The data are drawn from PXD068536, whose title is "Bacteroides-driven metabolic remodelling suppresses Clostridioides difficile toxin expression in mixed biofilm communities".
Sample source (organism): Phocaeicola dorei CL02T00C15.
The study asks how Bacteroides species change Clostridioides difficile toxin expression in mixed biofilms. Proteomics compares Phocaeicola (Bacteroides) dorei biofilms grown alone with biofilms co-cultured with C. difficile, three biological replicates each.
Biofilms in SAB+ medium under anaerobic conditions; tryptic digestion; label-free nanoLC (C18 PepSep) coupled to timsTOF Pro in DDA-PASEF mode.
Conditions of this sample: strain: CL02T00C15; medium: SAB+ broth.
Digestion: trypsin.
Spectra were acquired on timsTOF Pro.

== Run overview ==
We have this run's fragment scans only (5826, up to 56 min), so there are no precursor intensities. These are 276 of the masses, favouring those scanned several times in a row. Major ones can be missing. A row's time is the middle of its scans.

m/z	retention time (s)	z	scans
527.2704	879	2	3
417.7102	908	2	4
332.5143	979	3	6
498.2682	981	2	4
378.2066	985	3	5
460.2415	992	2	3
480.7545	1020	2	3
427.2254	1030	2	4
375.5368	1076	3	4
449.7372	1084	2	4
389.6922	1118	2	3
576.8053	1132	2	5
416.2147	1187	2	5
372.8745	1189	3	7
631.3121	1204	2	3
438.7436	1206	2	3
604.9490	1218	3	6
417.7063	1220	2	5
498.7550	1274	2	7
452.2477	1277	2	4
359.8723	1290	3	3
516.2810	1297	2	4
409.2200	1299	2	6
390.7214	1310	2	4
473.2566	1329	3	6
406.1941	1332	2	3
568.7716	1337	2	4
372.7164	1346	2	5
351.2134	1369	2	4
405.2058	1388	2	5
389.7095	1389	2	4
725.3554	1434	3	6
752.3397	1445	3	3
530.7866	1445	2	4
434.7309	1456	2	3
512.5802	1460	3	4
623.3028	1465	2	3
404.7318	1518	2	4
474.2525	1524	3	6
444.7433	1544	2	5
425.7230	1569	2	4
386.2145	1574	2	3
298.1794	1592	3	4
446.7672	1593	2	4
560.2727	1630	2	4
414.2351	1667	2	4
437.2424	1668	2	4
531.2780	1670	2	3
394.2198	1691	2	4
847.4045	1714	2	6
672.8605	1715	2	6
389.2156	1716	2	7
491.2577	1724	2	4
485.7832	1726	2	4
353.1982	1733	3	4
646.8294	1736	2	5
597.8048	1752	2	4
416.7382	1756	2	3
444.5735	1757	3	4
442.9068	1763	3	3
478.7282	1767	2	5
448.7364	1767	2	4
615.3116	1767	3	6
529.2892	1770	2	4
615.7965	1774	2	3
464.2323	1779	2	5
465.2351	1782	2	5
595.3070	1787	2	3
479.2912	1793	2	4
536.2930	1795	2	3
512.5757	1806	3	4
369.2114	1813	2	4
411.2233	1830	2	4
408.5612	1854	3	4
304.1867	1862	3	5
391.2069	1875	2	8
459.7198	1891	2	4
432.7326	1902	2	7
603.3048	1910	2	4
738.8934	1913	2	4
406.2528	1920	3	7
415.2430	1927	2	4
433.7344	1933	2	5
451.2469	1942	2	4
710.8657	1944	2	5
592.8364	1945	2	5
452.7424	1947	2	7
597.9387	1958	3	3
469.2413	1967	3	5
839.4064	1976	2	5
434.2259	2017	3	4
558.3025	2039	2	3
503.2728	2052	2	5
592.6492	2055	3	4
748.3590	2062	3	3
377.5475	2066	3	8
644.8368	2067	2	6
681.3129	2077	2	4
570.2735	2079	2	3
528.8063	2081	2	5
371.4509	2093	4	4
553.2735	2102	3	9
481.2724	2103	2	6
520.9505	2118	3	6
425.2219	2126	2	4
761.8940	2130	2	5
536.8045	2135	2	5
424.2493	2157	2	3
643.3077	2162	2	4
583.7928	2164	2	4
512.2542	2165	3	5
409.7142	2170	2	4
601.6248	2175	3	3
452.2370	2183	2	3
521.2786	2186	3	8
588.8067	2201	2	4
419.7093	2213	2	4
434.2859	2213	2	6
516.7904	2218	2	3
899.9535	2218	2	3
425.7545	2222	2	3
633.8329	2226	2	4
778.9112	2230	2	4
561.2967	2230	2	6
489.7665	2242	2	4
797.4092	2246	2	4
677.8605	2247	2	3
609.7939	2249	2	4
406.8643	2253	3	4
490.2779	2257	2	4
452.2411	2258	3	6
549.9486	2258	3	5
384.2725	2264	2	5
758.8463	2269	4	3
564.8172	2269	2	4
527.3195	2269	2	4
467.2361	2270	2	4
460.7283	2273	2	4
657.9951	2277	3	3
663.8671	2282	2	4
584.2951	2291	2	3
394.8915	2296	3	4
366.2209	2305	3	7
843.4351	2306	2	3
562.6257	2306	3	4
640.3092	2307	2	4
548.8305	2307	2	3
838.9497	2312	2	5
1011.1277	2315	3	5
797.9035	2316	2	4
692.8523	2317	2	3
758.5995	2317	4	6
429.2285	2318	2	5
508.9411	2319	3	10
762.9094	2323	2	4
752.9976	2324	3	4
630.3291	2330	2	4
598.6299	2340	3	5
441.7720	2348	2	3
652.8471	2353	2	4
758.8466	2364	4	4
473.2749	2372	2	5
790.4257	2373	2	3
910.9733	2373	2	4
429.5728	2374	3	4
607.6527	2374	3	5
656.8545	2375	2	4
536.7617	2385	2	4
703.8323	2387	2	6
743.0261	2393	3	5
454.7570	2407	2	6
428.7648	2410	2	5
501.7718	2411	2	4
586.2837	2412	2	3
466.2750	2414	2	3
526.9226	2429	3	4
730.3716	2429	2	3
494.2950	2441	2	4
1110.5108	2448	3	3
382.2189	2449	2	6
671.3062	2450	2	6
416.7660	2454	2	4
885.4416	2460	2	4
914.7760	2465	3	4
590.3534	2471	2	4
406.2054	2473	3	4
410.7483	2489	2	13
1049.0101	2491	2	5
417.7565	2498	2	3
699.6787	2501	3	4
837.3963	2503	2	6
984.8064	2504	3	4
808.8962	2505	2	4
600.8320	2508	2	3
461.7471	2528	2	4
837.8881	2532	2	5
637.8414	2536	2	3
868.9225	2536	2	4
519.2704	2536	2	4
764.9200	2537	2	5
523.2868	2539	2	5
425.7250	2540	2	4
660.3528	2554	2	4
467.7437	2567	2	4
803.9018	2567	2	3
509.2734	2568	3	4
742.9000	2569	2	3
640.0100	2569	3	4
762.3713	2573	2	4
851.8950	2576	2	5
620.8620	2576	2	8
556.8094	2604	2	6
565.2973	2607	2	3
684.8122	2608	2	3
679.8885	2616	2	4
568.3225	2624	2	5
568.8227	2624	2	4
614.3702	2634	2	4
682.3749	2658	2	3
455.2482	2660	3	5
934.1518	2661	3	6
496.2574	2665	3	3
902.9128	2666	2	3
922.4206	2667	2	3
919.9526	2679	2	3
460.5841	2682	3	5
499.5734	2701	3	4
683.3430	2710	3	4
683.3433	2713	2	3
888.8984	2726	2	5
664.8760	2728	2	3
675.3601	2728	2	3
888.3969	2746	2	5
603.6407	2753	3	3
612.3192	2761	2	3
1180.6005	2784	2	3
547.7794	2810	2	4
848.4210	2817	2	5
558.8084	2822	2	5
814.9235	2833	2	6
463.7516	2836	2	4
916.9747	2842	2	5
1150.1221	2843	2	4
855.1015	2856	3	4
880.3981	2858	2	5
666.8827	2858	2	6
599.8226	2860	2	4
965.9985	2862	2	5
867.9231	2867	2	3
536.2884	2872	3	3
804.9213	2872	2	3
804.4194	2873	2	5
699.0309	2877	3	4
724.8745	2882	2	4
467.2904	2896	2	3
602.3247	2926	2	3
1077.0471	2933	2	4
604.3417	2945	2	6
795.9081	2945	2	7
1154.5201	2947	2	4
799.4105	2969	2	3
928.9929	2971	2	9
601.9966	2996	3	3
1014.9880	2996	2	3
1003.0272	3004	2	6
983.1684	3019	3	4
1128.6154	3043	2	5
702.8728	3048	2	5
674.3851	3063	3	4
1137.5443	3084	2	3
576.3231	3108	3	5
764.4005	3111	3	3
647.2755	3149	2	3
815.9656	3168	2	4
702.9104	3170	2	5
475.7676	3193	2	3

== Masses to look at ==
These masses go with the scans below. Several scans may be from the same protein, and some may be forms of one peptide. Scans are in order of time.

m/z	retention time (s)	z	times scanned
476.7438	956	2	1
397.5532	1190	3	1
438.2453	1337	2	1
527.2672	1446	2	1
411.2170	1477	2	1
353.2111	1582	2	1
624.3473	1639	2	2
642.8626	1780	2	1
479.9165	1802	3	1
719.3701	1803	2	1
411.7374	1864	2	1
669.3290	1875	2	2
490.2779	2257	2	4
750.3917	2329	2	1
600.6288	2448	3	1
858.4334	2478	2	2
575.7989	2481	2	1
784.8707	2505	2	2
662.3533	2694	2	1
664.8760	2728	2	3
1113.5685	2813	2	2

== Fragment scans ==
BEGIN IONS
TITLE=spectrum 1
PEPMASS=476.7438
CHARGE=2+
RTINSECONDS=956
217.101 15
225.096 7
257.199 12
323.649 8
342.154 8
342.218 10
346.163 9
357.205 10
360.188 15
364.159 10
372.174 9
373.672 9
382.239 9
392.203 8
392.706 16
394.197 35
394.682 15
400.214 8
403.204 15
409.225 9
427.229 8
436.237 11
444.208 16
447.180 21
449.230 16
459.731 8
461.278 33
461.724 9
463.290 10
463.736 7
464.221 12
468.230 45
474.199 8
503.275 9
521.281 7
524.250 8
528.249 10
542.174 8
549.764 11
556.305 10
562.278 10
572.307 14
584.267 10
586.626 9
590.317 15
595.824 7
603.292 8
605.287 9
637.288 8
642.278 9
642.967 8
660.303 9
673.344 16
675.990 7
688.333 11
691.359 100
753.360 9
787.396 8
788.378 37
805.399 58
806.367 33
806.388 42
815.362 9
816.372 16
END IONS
Peptide call: FNTEADKK
Conf.: 98%
Matched peaks:
691.359 → y6
805.399 → y7
468.230 → prec-NH3²⁺
788.378 → y7-NH3
394.197 → y7-H2O²⁺
806.367 → b7
461.278 → y4
444.208 → EADK internal
673.344 → y6-H2O
403.204 → y7²⁺
590.317 → y5
394.682 → b7-H2O²⁺
572.307 → y5-H2O
257.199 → y2-H2O
787.396 → y7-H2O
474.199 → b4-H2O

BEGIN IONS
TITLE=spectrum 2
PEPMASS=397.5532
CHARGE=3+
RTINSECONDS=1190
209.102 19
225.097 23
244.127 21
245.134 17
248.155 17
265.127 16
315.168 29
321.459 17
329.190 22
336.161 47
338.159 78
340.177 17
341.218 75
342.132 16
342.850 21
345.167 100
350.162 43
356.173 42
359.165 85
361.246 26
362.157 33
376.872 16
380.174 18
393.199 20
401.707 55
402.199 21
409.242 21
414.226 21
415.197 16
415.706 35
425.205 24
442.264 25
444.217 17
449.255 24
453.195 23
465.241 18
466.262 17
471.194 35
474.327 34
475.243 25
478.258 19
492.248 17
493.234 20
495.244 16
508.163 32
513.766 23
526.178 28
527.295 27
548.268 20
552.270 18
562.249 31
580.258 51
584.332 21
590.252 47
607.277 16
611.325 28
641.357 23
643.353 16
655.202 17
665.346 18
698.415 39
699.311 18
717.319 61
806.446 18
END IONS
Peptide call: HAFHSHILTK
Conf.: 99%
Matched peaks:
359.165 → b6²⁺
338.159 → b3-H2O
717.319 → b6
580.258 → b5
350.162 → b6-H2O²⁺
356.173 → b3
698.415 → y6
415.706 → b7²⁺
474.327 → y4
362.157 → HSH internal
562.249 → b5-H2O
527.295 → y9²⁺
361.246 → y3
475.243 → HSHI internal
513.766 → b9-H2O²⁺
409.242 → y7-H2O²⁺
493.234 → b4
209.102 → b2
699.311 → b6-H2O
552.270 → a5

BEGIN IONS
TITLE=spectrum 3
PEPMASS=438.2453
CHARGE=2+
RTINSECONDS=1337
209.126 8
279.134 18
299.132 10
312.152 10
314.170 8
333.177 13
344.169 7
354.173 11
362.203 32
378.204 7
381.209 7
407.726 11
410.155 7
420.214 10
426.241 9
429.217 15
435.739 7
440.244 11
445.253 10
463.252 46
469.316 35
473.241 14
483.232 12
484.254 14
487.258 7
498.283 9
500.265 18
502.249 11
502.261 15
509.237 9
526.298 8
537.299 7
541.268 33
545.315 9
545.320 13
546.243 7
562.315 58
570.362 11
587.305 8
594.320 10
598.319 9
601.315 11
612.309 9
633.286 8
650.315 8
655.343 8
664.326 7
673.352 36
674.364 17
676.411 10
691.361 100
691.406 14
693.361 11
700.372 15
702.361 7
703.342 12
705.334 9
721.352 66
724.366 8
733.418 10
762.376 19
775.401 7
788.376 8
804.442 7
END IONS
Peptide call: ALEVTTNK
Conf.: 99%
Matched peaks:
691.361 → y6
562.315 → y5
463.252 → y4
673.352 → y6-H2O
362.203 → y3
314.170 → b3
804.442 → y7

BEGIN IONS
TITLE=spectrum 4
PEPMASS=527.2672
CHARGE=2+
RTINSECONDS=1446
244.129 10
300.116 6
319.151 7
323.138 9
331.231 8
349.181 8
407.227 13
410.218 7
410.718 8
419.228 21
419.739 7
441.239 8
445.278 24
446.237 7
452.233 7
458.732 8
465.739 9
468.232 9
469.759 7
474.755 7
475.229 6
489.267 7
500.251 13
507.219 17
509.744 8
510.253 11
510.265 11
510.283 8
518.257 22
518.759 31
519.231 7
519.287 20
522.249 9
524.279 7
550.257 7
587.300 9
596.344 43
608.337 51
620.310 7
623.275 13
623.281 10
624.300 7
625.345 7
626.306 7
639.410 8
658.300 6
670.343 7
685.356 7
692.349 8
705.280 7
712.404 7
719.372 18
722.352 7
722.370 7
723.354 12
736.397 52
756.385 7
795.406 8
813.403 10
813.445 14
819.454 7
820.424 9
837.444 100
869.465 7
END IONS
Peptide call: SETQYNIAK
Conf.: 99%
Matched peaks:
837.444 → y7
736.397 → y6
608.337 → y5
518.759 → prec-NH3²⁺
445.278 → y4
518.257 → prec-H2O²⁺
419.228 → y7²⁺
719.372 → y6-NH3
507.219 → TQYN internal
820.424 → y7-NH3
331.231 → y3
410.718 → y7-NH3²⁺
410.218 → y7-H2O²⁺
705.280 → b6-H2O
475.229 → y8-NH3²⁺
300.116 → b3-H2O

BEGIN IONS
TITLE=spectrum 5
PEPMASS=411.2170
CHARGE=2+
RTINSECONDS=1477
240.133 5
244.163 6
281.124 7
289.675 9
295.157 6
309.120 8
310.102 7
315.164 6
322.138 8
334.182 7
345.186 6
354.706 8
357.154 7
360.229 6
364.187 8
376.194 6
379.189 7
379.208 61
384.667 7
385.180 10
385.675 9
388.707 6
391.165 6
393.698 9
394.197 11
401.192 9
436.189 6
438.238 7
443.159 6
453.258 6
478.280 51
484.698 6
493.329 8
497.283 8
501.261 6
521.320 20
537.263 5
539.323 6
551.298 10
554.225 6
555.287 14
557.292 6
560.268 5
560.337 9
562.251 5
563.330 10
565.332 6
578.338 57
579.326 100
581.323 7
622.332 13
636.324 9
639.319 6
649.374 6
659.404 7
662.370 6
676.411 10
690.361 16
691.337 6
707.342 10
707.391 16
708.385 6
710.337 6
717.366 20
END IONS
Peptide call: NQTVGFR
Conf.: 98%
Matched peaks:
579.326 → y5
379.208 → y3
478.280 → y4
690.361 → y6-NH3
707.391 → y6
345.186 → y6-H2O²⁺

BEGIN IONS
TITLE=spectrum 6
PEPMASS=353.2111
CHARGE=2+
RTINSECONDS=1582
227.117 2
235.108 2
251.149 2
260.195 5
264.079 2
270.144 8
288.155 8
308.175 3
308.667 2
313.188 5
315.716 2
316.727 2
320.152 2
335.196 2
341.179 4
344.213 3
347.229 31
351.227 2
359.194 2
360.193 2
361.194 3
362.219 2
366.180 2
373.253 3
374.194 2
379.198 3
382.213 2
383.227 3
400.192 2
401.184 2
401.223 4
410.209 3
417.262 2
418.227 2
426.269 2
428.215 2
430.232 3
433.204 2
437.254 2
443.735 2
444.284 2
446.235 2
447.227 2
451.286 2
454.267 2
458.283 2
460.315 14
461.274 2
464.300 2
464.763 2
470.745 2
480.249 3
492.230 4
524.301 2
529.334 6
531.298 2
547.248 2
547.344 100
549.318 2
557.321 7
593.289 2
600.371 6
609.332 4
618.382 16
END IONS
Peptide call: SASLSLK
Conf.: 99%
Matched peaks:
547.344 → y5
347.229 → y3
618.382 → y6
460.315 → y4
270.144 → SLS-H2O internal
288.155 → SLS internal
600.371 → y6-H2O
529.334 → y5-H2O
260.195 → y2
341.179 → b4-H2O
359.194 → b4
428.215 → b5-H2O

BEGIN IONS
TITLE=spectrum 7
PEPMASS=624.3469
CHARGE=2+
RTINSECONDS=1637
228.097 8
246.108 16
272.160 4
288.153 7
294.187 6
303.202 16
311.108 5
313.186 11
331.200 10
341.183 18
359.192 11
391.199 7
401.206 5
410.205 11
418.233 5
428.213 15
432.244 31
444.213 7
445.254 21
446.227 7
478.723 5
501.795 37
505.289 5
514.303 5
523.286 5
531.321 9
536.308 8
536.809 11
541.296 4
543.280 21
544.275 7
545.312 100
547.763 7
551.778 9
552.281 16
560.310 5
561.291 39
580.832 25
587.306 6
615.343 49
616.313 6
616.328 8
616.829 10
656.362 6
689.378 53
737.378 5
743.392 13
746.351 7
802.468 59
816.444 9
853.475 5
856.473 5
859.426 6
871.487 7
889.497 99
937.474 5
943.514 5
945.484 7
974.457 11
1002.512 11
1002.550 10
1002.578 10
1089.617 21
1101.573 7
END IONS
Compared with scan 6, this peptide measures about 542.27 Da heavier. Shared peaks include that scan's b4. Moved by the same mass: that scan's y2 to 802.468 (y7 here), y3 to 889.497 (y8 here), y4 to 1002.578 (y9 here), y5 to 1089.617 (y10 here).
Peptide call: SASLSLKEEGVK
Conf.: 99%
Matched peaks:
545.312 → y10²⁺
889.497 → y8
802.468 → y7
689.378 → y6
615.343 → prec-H2O²⁺
561.291 → y5
501.795 → y9²⁺
432.244 → y4
580.832 → y11²⁺
1089.617 → y10
543.280 → y5-H2O
445.254 → y8²⁺
341.183 → b4-H2O
246.108 → b3
303.202 → y3
428.213 → b5-H2O
1002.512 → b10
359.192 → b4
536.809 → y10-H2O²⁺ iso1
1002.578 → y9
816.444 → b8
536.308 → y10-H2O²⁺
228.097 → b3-H2O
871.487 → y8-H2O
446.227 → b5
288.153 → SLS internal
945.484 → b9
1101.573 → b11
418.233 → a5
272.160 → ASL internal
541.296 → b6-H2O

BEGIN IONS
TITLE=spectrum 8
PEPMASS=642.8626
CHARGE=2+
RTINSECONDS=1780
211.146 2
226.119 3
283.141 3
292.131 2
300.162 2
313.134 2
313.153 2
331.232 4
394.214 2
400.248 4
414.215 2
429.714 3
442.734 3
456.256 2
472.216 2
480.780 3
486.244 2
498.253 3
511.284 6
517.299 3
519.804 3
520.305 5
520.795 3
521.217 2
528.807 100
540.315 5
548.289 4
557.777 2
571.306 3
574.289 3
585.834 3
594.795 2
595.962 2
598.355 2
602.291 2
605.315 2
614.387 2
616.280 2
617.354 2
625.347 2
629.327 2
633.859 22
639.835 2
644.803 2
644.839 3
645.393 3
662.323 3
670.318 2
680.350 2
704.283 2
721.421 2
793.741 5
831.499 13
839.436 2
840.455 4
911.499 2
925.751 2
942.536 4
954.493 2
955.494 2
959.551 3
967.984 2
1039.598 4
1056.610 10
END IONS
Peptide call: EVPQSVKDAIAK
Conf.: 99%
Matched peaks:
528.807 → y10²⁺
633.859 → prec-H2O²⁺
831.499 → y8
1056.610 → y10
540.315 → PQSVK internal
942.536 → y9-NH3
331.232 → y3
645.393 → y6
519.804 → y10-H2O²⁺
959.551 → y9
517.299 → y5
226.119 → PQ internal
954.493 → b9
313.153 → PQS internal

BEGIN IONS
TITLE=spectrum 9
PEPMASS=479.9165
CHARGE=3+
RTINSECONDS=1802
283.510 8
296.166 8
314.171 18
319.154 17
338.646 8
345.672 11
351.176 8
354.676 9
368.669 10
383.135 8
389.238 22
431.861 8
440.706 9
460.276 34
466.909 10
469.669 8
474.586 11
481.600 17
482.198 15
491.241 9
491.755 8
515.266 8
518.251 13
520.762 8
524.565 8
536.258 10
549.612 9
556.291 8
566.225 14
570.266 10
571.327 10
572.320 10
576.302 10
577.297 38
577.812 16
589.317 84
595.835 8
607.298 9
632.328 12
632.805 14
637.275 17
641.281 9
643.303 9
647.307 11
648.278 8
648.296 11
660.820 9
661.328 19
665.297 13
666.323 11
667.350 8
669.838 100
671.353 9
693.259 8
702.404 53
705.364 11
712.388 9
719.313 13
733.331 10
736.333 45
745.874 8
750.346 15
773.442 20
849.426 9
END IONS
Peptide call: VGQHNEAIEALEK
Conf.: 99%
Matched peaks:
669.838 → y12²⁺
589.317 → y5
702.404 → y6
736.333 → b7
577.297 → y10²⁺
460.276 → y4
389.238 → y3
773.442 → y7
661.328 → y12-NH3²⁺
314.171 → EAI internal
632.805 → y11-NH3²⁺
665.297 → b6
518.251 → b5-H2O
719.313 → b7-NH3
632.328 → y11-H2O²⁺
368.669 → b7²⁺
536.258 → b5
660.820 → y12-H2O²⁺
849.426 → b8
648.278 → b6-NH3

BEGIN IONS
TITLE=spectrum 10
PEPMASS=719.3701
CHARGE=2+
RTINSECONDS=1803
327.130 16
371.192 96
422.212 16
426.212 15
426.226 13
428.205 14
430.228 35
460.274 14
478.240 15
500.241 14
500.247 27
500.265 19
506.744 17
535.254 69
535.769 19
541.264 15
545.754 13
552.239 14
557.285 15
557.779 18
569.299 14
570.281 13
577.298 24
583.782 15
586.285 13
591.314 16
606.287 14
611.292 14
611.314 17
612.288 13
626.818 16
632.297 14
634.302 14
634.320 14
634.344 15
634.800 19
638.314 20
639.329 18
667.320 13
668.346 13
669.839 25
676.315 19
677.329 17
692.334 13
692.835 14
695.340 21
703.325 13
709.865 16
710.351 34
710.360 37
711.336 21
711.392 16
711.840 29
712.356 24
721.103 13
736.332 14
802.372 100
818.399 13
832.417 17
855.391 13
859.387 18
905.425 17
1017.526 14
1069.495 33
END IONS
The same neutral mass as scan 9, at another charge and at about the same time. Recurring here: scan 9's b7, y4, y10²⁺ and y12²⁺.
Peptide call: VGQHNEAIEALEK
Conf.: 90%
Matched peaks:
710.360 → prec-H2O²⁺
500.247 → y9-NH3²⁺
669.839 → y12²⁺
577.298 → y10²⁺
422.212 → b4
460.274 → y4
736.332 → b7

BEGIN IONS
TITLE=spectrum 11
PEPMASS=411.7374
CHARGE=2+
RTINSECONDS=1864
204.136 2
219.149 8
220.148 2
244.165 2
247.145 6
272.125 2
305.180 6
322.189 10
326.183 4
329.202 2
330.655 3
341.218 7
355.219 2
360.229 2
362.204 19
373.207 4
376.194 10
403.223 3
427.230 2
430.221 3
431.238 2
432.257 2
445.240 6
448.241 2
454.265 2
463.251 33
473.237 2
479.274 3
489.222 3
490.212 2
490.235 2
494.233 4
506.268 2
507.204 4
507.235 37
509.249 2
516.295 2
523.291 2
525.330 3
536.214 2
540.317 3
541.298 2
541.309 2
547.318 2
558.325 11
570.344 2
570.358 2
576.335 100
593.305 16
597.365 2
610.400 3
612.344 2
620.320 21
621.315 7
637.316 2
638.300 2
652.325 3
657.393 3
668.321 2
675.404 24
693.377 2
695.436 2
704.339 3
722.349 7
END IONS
Peptide call: FVLTGTGK
Conf.: 99%
Matched peaks:
576.335 → y6
463.251 → y5
675.404 → y7
362.204 → y4
558.325 → y6-H2O
219.149 → a2
247.145 → b2
305.180 → y3
445.240 → y5-H2O
373.207 → LTGT internal
657.393 → y7-H2O
403.223 → prec-NH3²⁺
360.229 → b3
204.136 → y2
329.202 → y7-H2O²⁺

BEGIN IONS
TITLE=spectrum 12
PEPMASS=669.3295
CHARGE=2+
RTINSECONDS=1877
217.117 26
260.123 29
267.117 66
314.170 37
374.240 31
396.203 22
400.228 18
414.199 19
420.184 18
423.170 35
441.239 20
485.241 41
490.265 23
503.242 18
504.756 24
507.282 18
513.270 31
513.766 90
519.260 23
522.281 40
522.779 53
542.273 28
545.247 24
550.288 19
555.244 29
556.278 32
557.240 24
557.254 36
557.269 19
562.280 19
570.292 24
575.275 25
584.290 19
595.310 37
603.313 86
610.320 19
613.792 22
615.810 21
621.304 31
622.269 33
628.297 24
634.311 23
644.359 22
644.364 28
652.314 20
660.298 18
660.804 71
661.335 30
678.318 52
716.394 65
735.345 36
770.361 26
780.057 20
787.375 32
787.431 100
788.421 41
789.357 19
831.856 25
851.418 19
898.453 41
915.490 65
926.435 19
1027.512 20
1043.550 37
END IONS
Peptide call: MYQQAINDINK
Conf.: 99%
Matched peaks:
787.431 → y7
513.766 → y9-NH3²⁺
603.313 → y5
267.117 → a2
716.394 → y6
915.490 → y8
522.281 → y9²⁺
1043.550 → y9
735.345 → b6
423.170 → b3
622.269 → b5
374.240 → y3
513.270 → y9-H2O²⁺
414.199 → AIND internal

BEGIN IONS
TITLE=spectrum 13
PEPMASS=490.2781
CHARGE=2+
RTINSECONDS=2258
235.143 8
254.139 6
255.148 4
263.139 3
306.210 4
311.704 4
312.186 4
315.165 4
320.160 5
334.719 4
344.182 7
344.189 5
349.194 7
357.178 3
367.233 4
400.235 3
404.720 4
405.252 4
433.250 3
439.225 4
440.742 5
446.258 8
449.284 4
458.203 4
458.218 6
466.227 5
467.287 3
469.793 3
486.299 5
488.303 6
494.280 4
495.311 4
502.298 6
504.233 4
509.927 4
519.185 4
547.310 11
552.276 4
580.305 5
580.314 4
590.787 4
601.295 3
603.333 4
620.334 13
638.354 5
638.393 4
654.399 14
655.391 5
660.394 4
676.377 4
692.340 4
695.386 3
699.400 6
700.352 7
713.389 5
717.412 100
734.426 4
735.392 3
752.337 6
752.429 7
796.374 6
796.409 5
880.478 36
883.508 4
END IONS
Peptide call: VYGLTLEGK
Conf.: 99%
Matched peaks:
717.412 → y7
880.478 → y8
547.310 → y5
235.143 → a2
446.258 → y4
344.182 → TLE internal
699.400 → y7-H2O
440.742 → y8²⁺
320.160 → b3
405.252 → a4
660.394 → y6
315.165 → y3-H2O
433.250 → b4
263.139 → b2

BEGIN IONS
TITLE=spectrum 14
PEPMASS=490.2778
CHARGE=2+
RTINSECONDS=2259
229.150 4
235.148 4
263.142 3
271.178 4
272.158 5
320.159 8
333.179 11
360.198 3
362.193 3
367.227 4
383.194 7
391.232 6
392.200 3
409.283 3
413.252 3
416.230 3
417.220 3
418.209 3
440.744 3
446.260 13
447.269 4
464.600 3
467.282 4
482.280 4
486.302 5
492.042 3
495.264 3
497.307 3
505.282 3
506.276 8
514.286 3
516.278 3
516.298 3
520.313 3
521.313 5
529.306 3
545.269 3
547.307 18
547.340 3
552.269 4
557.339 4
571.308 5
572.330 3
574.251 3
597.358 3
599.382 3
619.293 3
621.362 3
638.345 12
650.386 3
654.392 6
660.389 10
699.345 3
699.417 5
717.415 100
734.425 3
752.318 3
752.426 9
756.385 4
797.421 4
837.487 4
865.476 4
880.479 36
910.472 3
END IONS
The same precursor as scan 13 and at about the same time. Recurring here: scan 13's b2, b3, y4, y5, y6, y7, y8 and y8²⁺.
Peptide call: VYGLTLEGK
Conf.: 99%
Matched peaks:
717.415 → y7
880.479 → y8
547.307 → y5
446.260 → y4
333.179 → y3
660.389 → y6
320.159 → b3
699.417 → y7-H2O
272.158 → GLT internal
235.148 → a2
440.744 → y8²⁺
263.142 → b2
529.306 → y5-H2O
516.278 → b5-H2O

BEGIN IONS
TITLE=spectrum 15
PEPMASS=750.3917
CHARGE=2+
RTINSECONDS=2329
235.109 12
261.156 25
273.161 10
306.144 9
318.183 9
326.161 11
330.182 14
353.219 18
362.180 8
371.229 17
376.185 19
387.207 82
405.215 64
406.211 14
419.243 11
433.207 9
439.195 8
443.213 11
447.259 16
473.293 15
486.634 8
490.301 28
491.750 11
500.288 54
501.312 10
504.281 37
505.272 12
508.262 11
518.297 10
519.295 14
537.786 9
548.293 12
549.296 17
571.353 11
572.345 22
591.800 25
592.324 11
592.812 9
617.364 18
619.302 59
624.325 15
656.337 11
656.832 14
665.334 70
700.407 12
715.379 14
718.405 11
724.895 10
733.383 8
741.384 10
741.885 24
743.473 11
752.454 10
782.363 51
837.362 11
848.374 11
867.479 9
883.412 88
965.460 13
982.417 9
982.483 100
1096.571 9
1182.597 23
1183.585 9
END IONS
Peptide call: AVFSIVTYDKDNK
Conf.: 99%
Matched peaks:
982.483 → y8
883.412 → y7
387.207 → b4-H2O
665.334 → y11²⁺
405.215 → b4
619.302 → y5
500.288 → b5-H2O
782.363 → y6
504.281 → y4
490.301 → a5
261.156 → y2
591.800 → y10²⁺
741.885 → prec-NH3²⁺
1182.597 → y10
376.185 → y3
617.364 → b6
447.259 → VFSI internal
656.832 → y11-NH3²⁺
965.460 → y8-NH3
548.293 → y9²⁺
700.407 → b7-H2O
235.109 → FS internal
718.405 → b7
491.750 → y8²⁺
656.337 → y11-H2O²⁺
518.297 → b5
741.384 → prec-H2O²⁺
433.207 → y7-H2O²⁺
318.183 → b3

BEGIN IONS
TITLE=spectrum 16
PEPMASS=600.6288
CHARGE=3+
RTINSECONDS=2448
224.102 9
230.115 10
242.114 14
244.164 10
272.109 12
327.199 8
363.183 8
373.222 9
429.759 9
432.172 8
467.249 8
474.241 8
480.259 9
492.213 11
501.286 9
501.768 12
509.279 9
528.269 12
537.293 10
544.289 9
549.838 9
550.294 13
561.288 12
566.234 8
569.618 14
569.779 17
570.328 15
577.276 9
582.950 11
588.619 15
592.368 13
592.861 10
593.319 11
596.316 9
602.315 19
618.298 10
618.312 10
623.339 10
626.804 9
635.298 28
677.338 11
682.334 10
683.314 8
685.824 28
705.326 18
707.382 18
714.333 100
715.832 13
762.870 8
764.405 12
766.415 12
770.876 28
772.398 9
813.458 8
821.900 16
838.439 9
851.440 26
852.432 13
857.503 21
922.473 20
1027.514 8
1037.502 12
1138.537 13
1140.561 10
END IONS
Peptide call: GTTIGTMTDASGHYFLK
Conf.: 99%
Matched peaks:
714.333 → y13²⁺
635.298 → y11²⁺
770.876 → y14²⁺
685.824 → y12²⁺
851.440 → y7
922.473 → y8
705.326 → y13-H2O²⁺
707.382 → y5
569.779 → y10²⁺
570.328 → y4
242.114 → b3-H2O
1138.537 → y10
764.405 → y6
1037.502 → y9

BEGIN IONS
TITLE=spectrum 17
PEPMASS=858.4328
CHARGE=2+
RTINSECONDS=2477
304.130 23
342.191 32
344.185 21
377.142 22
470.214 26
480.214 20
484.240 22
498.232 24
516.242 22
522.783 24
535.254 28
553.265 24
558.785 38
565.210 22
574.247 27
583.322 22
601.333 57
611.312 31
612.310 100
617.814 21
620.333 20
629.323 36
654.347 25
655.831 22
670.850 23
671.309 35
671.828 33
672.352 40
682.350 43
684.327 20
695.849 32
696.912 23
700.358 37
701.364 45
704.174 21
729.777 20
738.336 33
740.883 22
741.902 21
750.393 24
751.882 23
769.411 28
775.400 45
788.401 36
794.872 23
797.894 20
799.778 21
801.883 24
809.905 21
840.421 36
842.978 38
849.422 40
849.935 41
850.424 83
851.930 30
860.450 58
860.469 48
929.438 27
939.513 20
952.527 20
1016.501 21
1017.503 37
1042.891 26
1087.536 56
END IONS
Peptide call: VNQSSIASAATFYSAAK
Conf.: 90%
Matched peaks:
1087.536 → y11
682.350 → b7-H2O
849.422 → prec-H2O²⁺
700.358 → b7
629.323 → b6
840.421 → b9-H2O
611.312 → b6-H2O
498.232 → b5-H2O
751.882 → y15²⁺
516.242 → b5
1016.501 → y10

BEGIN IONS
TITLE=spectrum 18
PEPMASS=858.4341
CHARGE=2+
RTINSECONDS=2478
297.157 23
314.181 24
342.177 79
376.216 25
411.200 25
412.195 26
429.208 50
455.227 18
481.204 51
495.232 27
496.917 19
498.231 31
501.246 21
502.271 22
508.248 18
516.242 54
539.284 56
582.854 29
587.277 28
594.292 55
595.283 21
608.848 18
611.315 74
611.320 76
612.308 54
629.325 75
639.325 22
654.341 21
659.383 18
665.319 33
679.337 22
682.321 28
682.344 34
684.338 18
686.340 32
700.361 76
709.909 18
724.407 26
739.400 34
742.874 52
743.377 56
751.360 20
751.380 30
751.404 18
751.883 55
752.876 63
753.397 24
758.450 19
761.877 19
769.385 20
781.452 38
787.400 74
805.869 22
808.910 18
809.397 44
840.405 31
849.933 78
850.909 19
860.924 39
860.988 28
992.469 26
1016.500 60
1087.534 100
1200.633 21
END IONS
Same precursor as scan 17 and at about the same time. Recurring here: scan 17's b5, b6, b7, y10, y11 and y15²⁺.
Peptide call: VNQSSIASAATFYSAAK
Conf.: 99%
Matched peaks:
1087.534 → y11
342.177 → b3
849.933 → prec-NH3²⁺
700.361 → b7
629.325 → b6
611.315 → b6-H2O
787.400 → b8
1016.500 → y10
539.284 → y5
743.377 → y15-NH3²⁺
751.883 → y15²⁺
516.242 → b5
612.308 → b6-NH3
742.874 → y15-H2O²⁺
429.208 → b4
682.344 → b7-H2O
686.340 → y6
498.231 → b5-H2O
840.405 → b9-H2O
376.216 → y4
411.200 → b4-H2O
314.181 → a3
679.337 → y14-NH3²⁺
1200.633 → y12
769.385 → b8-H2O
808.910 → y16²⁺

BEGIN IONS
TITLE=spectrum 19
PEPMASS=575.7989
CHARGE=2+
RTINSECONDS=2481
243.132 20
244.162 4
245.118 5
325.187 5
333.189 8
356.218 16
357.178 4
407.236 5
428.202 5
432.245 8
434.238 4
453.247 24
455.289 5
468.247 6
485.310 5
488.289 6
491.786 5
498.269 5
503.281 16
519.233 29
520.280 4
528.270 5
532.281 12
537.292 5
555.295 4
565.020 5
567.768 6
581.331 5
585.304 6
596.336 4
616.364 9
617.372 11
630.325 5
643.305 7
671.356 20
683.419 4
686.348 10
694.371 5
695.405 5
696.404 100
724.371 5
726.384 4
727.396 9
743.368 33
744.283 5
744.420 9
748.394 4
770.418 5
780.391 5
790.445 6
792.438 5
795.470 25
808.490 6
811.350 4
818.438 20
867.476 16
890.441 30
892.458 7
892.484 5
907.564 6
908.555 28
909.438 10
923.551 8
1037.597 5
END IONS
Peptide call: LFFGTSPEPR
Conf.: 90%
Matched peaks:
743.368 → y7
890.441 → y8
686.348 → y6
585.304 → y5
498.269 → y4

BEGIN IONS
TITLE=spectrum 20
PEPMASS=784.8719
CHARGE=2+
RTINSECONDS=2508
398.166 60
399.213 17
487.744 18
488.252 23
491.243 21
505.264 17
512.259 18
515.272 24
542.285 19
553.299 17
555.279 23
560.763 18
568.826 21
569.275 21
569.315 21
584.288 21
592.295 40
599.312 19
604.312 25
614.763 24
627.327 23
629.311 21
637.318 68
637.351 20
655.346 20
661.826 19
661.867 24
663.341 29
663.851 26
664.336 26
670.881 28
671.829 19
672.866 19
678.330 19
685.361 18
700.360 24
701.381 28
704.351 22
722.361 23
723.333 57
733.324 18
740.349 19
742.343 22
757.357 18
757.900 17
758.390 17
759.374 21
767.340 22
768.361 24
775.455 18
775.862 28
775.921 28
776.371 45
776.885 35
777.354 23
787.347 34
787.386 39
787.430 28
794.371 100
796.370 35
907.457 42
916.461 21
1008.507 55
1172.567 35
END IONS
Peptide call: AYYYTLAMTTNEK
Conf.: 99%
Matched peaks:
794.371 → y7
398.166 → b3
723.333 → y6
1008.507 → y9
776.371 → y7-H2O
907.457 → y8
592.295 → y5
775.862 → prec-H2O²⁺
777.354 → y7-NH3
491.243 → y4
740.349 → y12-H2O²⁺
757.357 → b6-H2O

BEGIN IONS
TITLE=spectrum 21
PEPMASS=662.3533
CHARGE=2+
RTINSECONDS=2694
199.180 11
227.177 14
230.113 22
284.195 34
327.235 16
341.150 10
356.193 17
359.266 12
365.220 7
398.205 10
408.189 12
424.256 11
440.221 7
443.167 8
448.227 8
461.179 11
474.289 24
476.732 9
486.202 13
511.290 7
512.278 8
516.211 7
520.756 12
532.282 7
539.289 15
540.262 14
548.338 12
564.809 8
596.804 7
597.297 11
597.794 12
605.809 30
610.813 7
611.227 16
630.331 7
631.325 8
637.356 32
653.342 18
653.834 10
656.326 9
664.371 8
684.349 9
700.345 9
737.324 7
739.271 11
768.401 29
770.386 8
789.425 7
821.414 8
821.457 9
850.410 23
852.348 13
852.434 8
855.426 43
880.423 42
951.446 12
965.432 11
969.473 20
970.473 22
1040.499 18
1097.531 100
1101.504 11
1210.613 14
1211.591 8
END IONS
Peptide call: ILGANSMYDIVK
Conf.: 99%
Matched peaks:
1097.531 → y10
855.426 → y7
284.195 → b3
637.356 → y5
605.809 → y11²⁺
768.401 → y6
474.289 → y4
850.410 → b8
970.473 → y8 iso1
969.473 → y8
1040.499 → y9
653.342 → prec-H2O²⁺
356.193 → LGAN internal
539.289 → b6-NH3
1210.613 → y11
227.177 → b2
540.262 → y10-H2O²⁺
951.446 → y8-H2O
520.756 → y9²⁺
597.794 → y11-NH3²⁺ iso1
359.266 → y3
965.432 → b9
597.297 → y11-NH3²⁺
199.180 → a2
653.834 → prec-NH3²⁺
476.732 → y8-NH3²⁺
596.804 → y11-H2O²⁺

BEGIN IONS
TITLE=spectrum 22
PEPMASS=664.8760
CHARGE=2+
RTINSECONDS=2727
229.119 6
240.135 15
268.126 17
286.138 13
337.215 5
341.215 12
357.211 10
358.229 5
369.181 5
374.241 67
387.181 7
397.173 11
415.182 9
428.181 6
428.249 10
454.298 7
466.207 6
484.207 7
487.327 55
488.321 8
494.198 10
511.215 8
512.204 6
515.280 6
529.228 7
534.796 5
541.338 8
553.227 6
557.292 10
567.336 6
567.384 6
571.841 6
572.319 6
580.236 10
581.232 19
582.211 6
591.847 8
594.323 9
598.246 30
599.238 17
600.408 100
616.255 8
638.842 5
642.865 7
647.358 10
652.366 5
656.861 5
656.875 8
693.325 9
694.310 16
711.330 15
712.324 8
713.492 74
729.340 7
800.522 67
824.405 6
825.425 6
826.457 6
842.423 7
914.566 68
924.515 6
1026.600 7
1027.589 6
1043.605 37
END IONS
Peptide call: EGVENSILINIK
Conf.: 99%
Matched peaks:
600.408 → y5
713.492 → y6
914.566 → y8
374.241 → y3
800.522 → y7
487.327 → y4
1043.605 → y9
598.246 → b6-H2O
268.126 → b3-H2O
599.238 → b6-NH3
711.330 → b7-H2O
286.138 → b3
341.215 → LIN internal
397.173 → b4-H2O
428.249 → NSIL internal
357.211 → y3-NH3
415.182 → b4
591.847 → y11-NH3²⁺
616.255 → b6
511.215 → b5-H2O
729.340 → b7
842.423 → b8
529.228 → b5
454.298 → ILIN internal
229.119 → VE internal
824.405 → b8-H2O
571.841 → y10²⁺
512.204 → b5-NH3

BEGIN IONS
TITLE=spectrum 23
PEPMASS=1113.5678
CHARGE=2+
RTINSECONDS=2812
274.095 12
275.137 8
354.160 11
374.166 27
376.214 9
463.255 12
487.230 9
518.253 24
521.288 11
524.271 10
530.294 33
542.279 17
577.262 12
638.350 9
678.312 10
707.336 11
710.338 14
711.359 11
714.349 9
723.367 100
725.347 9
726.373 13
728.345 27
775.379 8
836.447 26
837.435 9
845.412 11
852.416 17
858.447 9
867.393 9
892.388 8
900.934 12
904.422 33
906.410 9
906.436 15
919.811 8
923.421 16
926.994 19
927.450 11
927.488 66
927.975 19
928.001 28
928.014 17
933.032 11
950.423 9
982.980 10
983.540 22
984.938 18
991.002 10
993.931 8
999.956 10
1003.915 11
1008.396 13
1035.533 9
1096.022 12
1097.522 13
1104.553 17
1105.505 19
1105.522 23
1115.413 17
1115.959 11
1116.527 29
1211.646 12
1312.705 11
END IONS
Peptide call: SASQPASVGETVYLLPYSTQK
Conf.: 90%
Matched peaks:
723.367 → y6
728.345 → b8
374.166 → b4
836.447 → y7
926.994 → y17²⁺
1104.553 → prec-H2O²⁺
710.338 → b8-H2O
1097.522 → b12-NH3
463.255 → y4
1211.646 → y10
577.262 → PYSTQ internal
1312.705 → y11
991.002 → y18²⁺
376.214 → y3

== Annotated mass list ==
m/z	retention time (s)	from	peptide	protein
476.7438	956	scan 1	FNTEADKK	Serine protease (A0AAX2R3D8)
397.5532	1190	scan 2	HAFHSHILTK	rpmI
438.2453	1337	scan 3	ALEVTTNK	Serine protease (A0AAX2R3D8)
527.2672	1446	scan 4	SETQYNIAK	Serine protease (A0AAX2R3D8)
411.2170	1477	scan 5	NQTVGFR	TonB-dependent receptor (A0A4R4GGS4)
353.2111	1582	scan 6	SASLSLK	Uncharacterized protein (A0A076ILE5)
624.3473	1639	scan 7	SASLSLKEEGVK	Uncharacterized protein (A0A076ILE5)
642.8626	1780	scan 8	EVPQSVKDAIAK	Uncharacterized protein (A0A076ILE5)
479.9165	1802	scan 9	VGQHNEAIEALEK	Serine protease (A0AAX2R3D8)
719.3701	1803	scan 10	VGQHNEAIEALEK	Serine protease (A0AAX2R3D8)
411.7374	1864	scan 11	FVLTGTGK	rpmI
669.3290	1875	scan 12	MYQQAINDINK	Serine protease (A0AAX2R3D8)
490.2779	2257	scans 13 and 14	VYGLTLEGK	TonB-dependent receptor (A0A4R4GGS4)
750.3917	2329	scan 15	AVFSIVTYDKDNK	Serine protease (A0AAX2R3D8)
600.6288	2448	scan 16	GTTIGTMTDASGHYFLK	TonB-dependent receptor (A0A4R4GGS4)
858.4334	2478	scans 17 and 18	VNQSSIASAATFYSAAK	Serine protease (A0AAX2R3D8)
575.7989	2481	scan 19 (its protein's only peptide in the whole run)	LFFGTSPEPR	Peptidase S9 (A0AA37NWV2) (rests on one peptide)
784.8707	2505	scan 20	AYYYTLAMTTNEK	Serine protease (A0AAX2R3D8)
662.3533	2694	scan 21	ILGANSMYDIVK	Serine protease (A0AAX2R3D8)
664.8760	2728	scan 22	EGVENSILINIK	Uncharacterized protein (A0A076ILE5)
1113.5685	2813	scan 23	SASQPASVGETVYLLPYSTQK	Serine protease (A0AAX2R3D8)

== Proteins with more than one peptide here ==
- Scans 1, 3, 4, 9, 10, 12, 15, 17, 18, 20, 21 and 23: 10 peptides of Serine protease (E1J06_08640, A0AAX2R3D8). These scans cover residues 32-44, 88-107, 113-133, 152-164, 291-307, 370-386, 470-480 and 502-514 of its 566 residues.
- Scans 2 and 11: 2 peptides of Large ribosomal subunit protein bL35 (rpmI, A0A076IW80). These scans cover residues 14-21 and 26-35 of its 65 residues.
- Scans 5, 13, 14 and 16: 3 peptides of TonB-dependent receptor (E1I98_05735, A0A4R4GGS4). These scans cover residues 55-71, 309-315 and 605-613 of its 767 residues.
- Scans 6, 7, 8 and 22: 4 peptides of Uncharacterized protein (CE91St7_28450, A0A076ILE5). These scans cover residues 44-55, 64-75 and 85-96 of its 107 residues.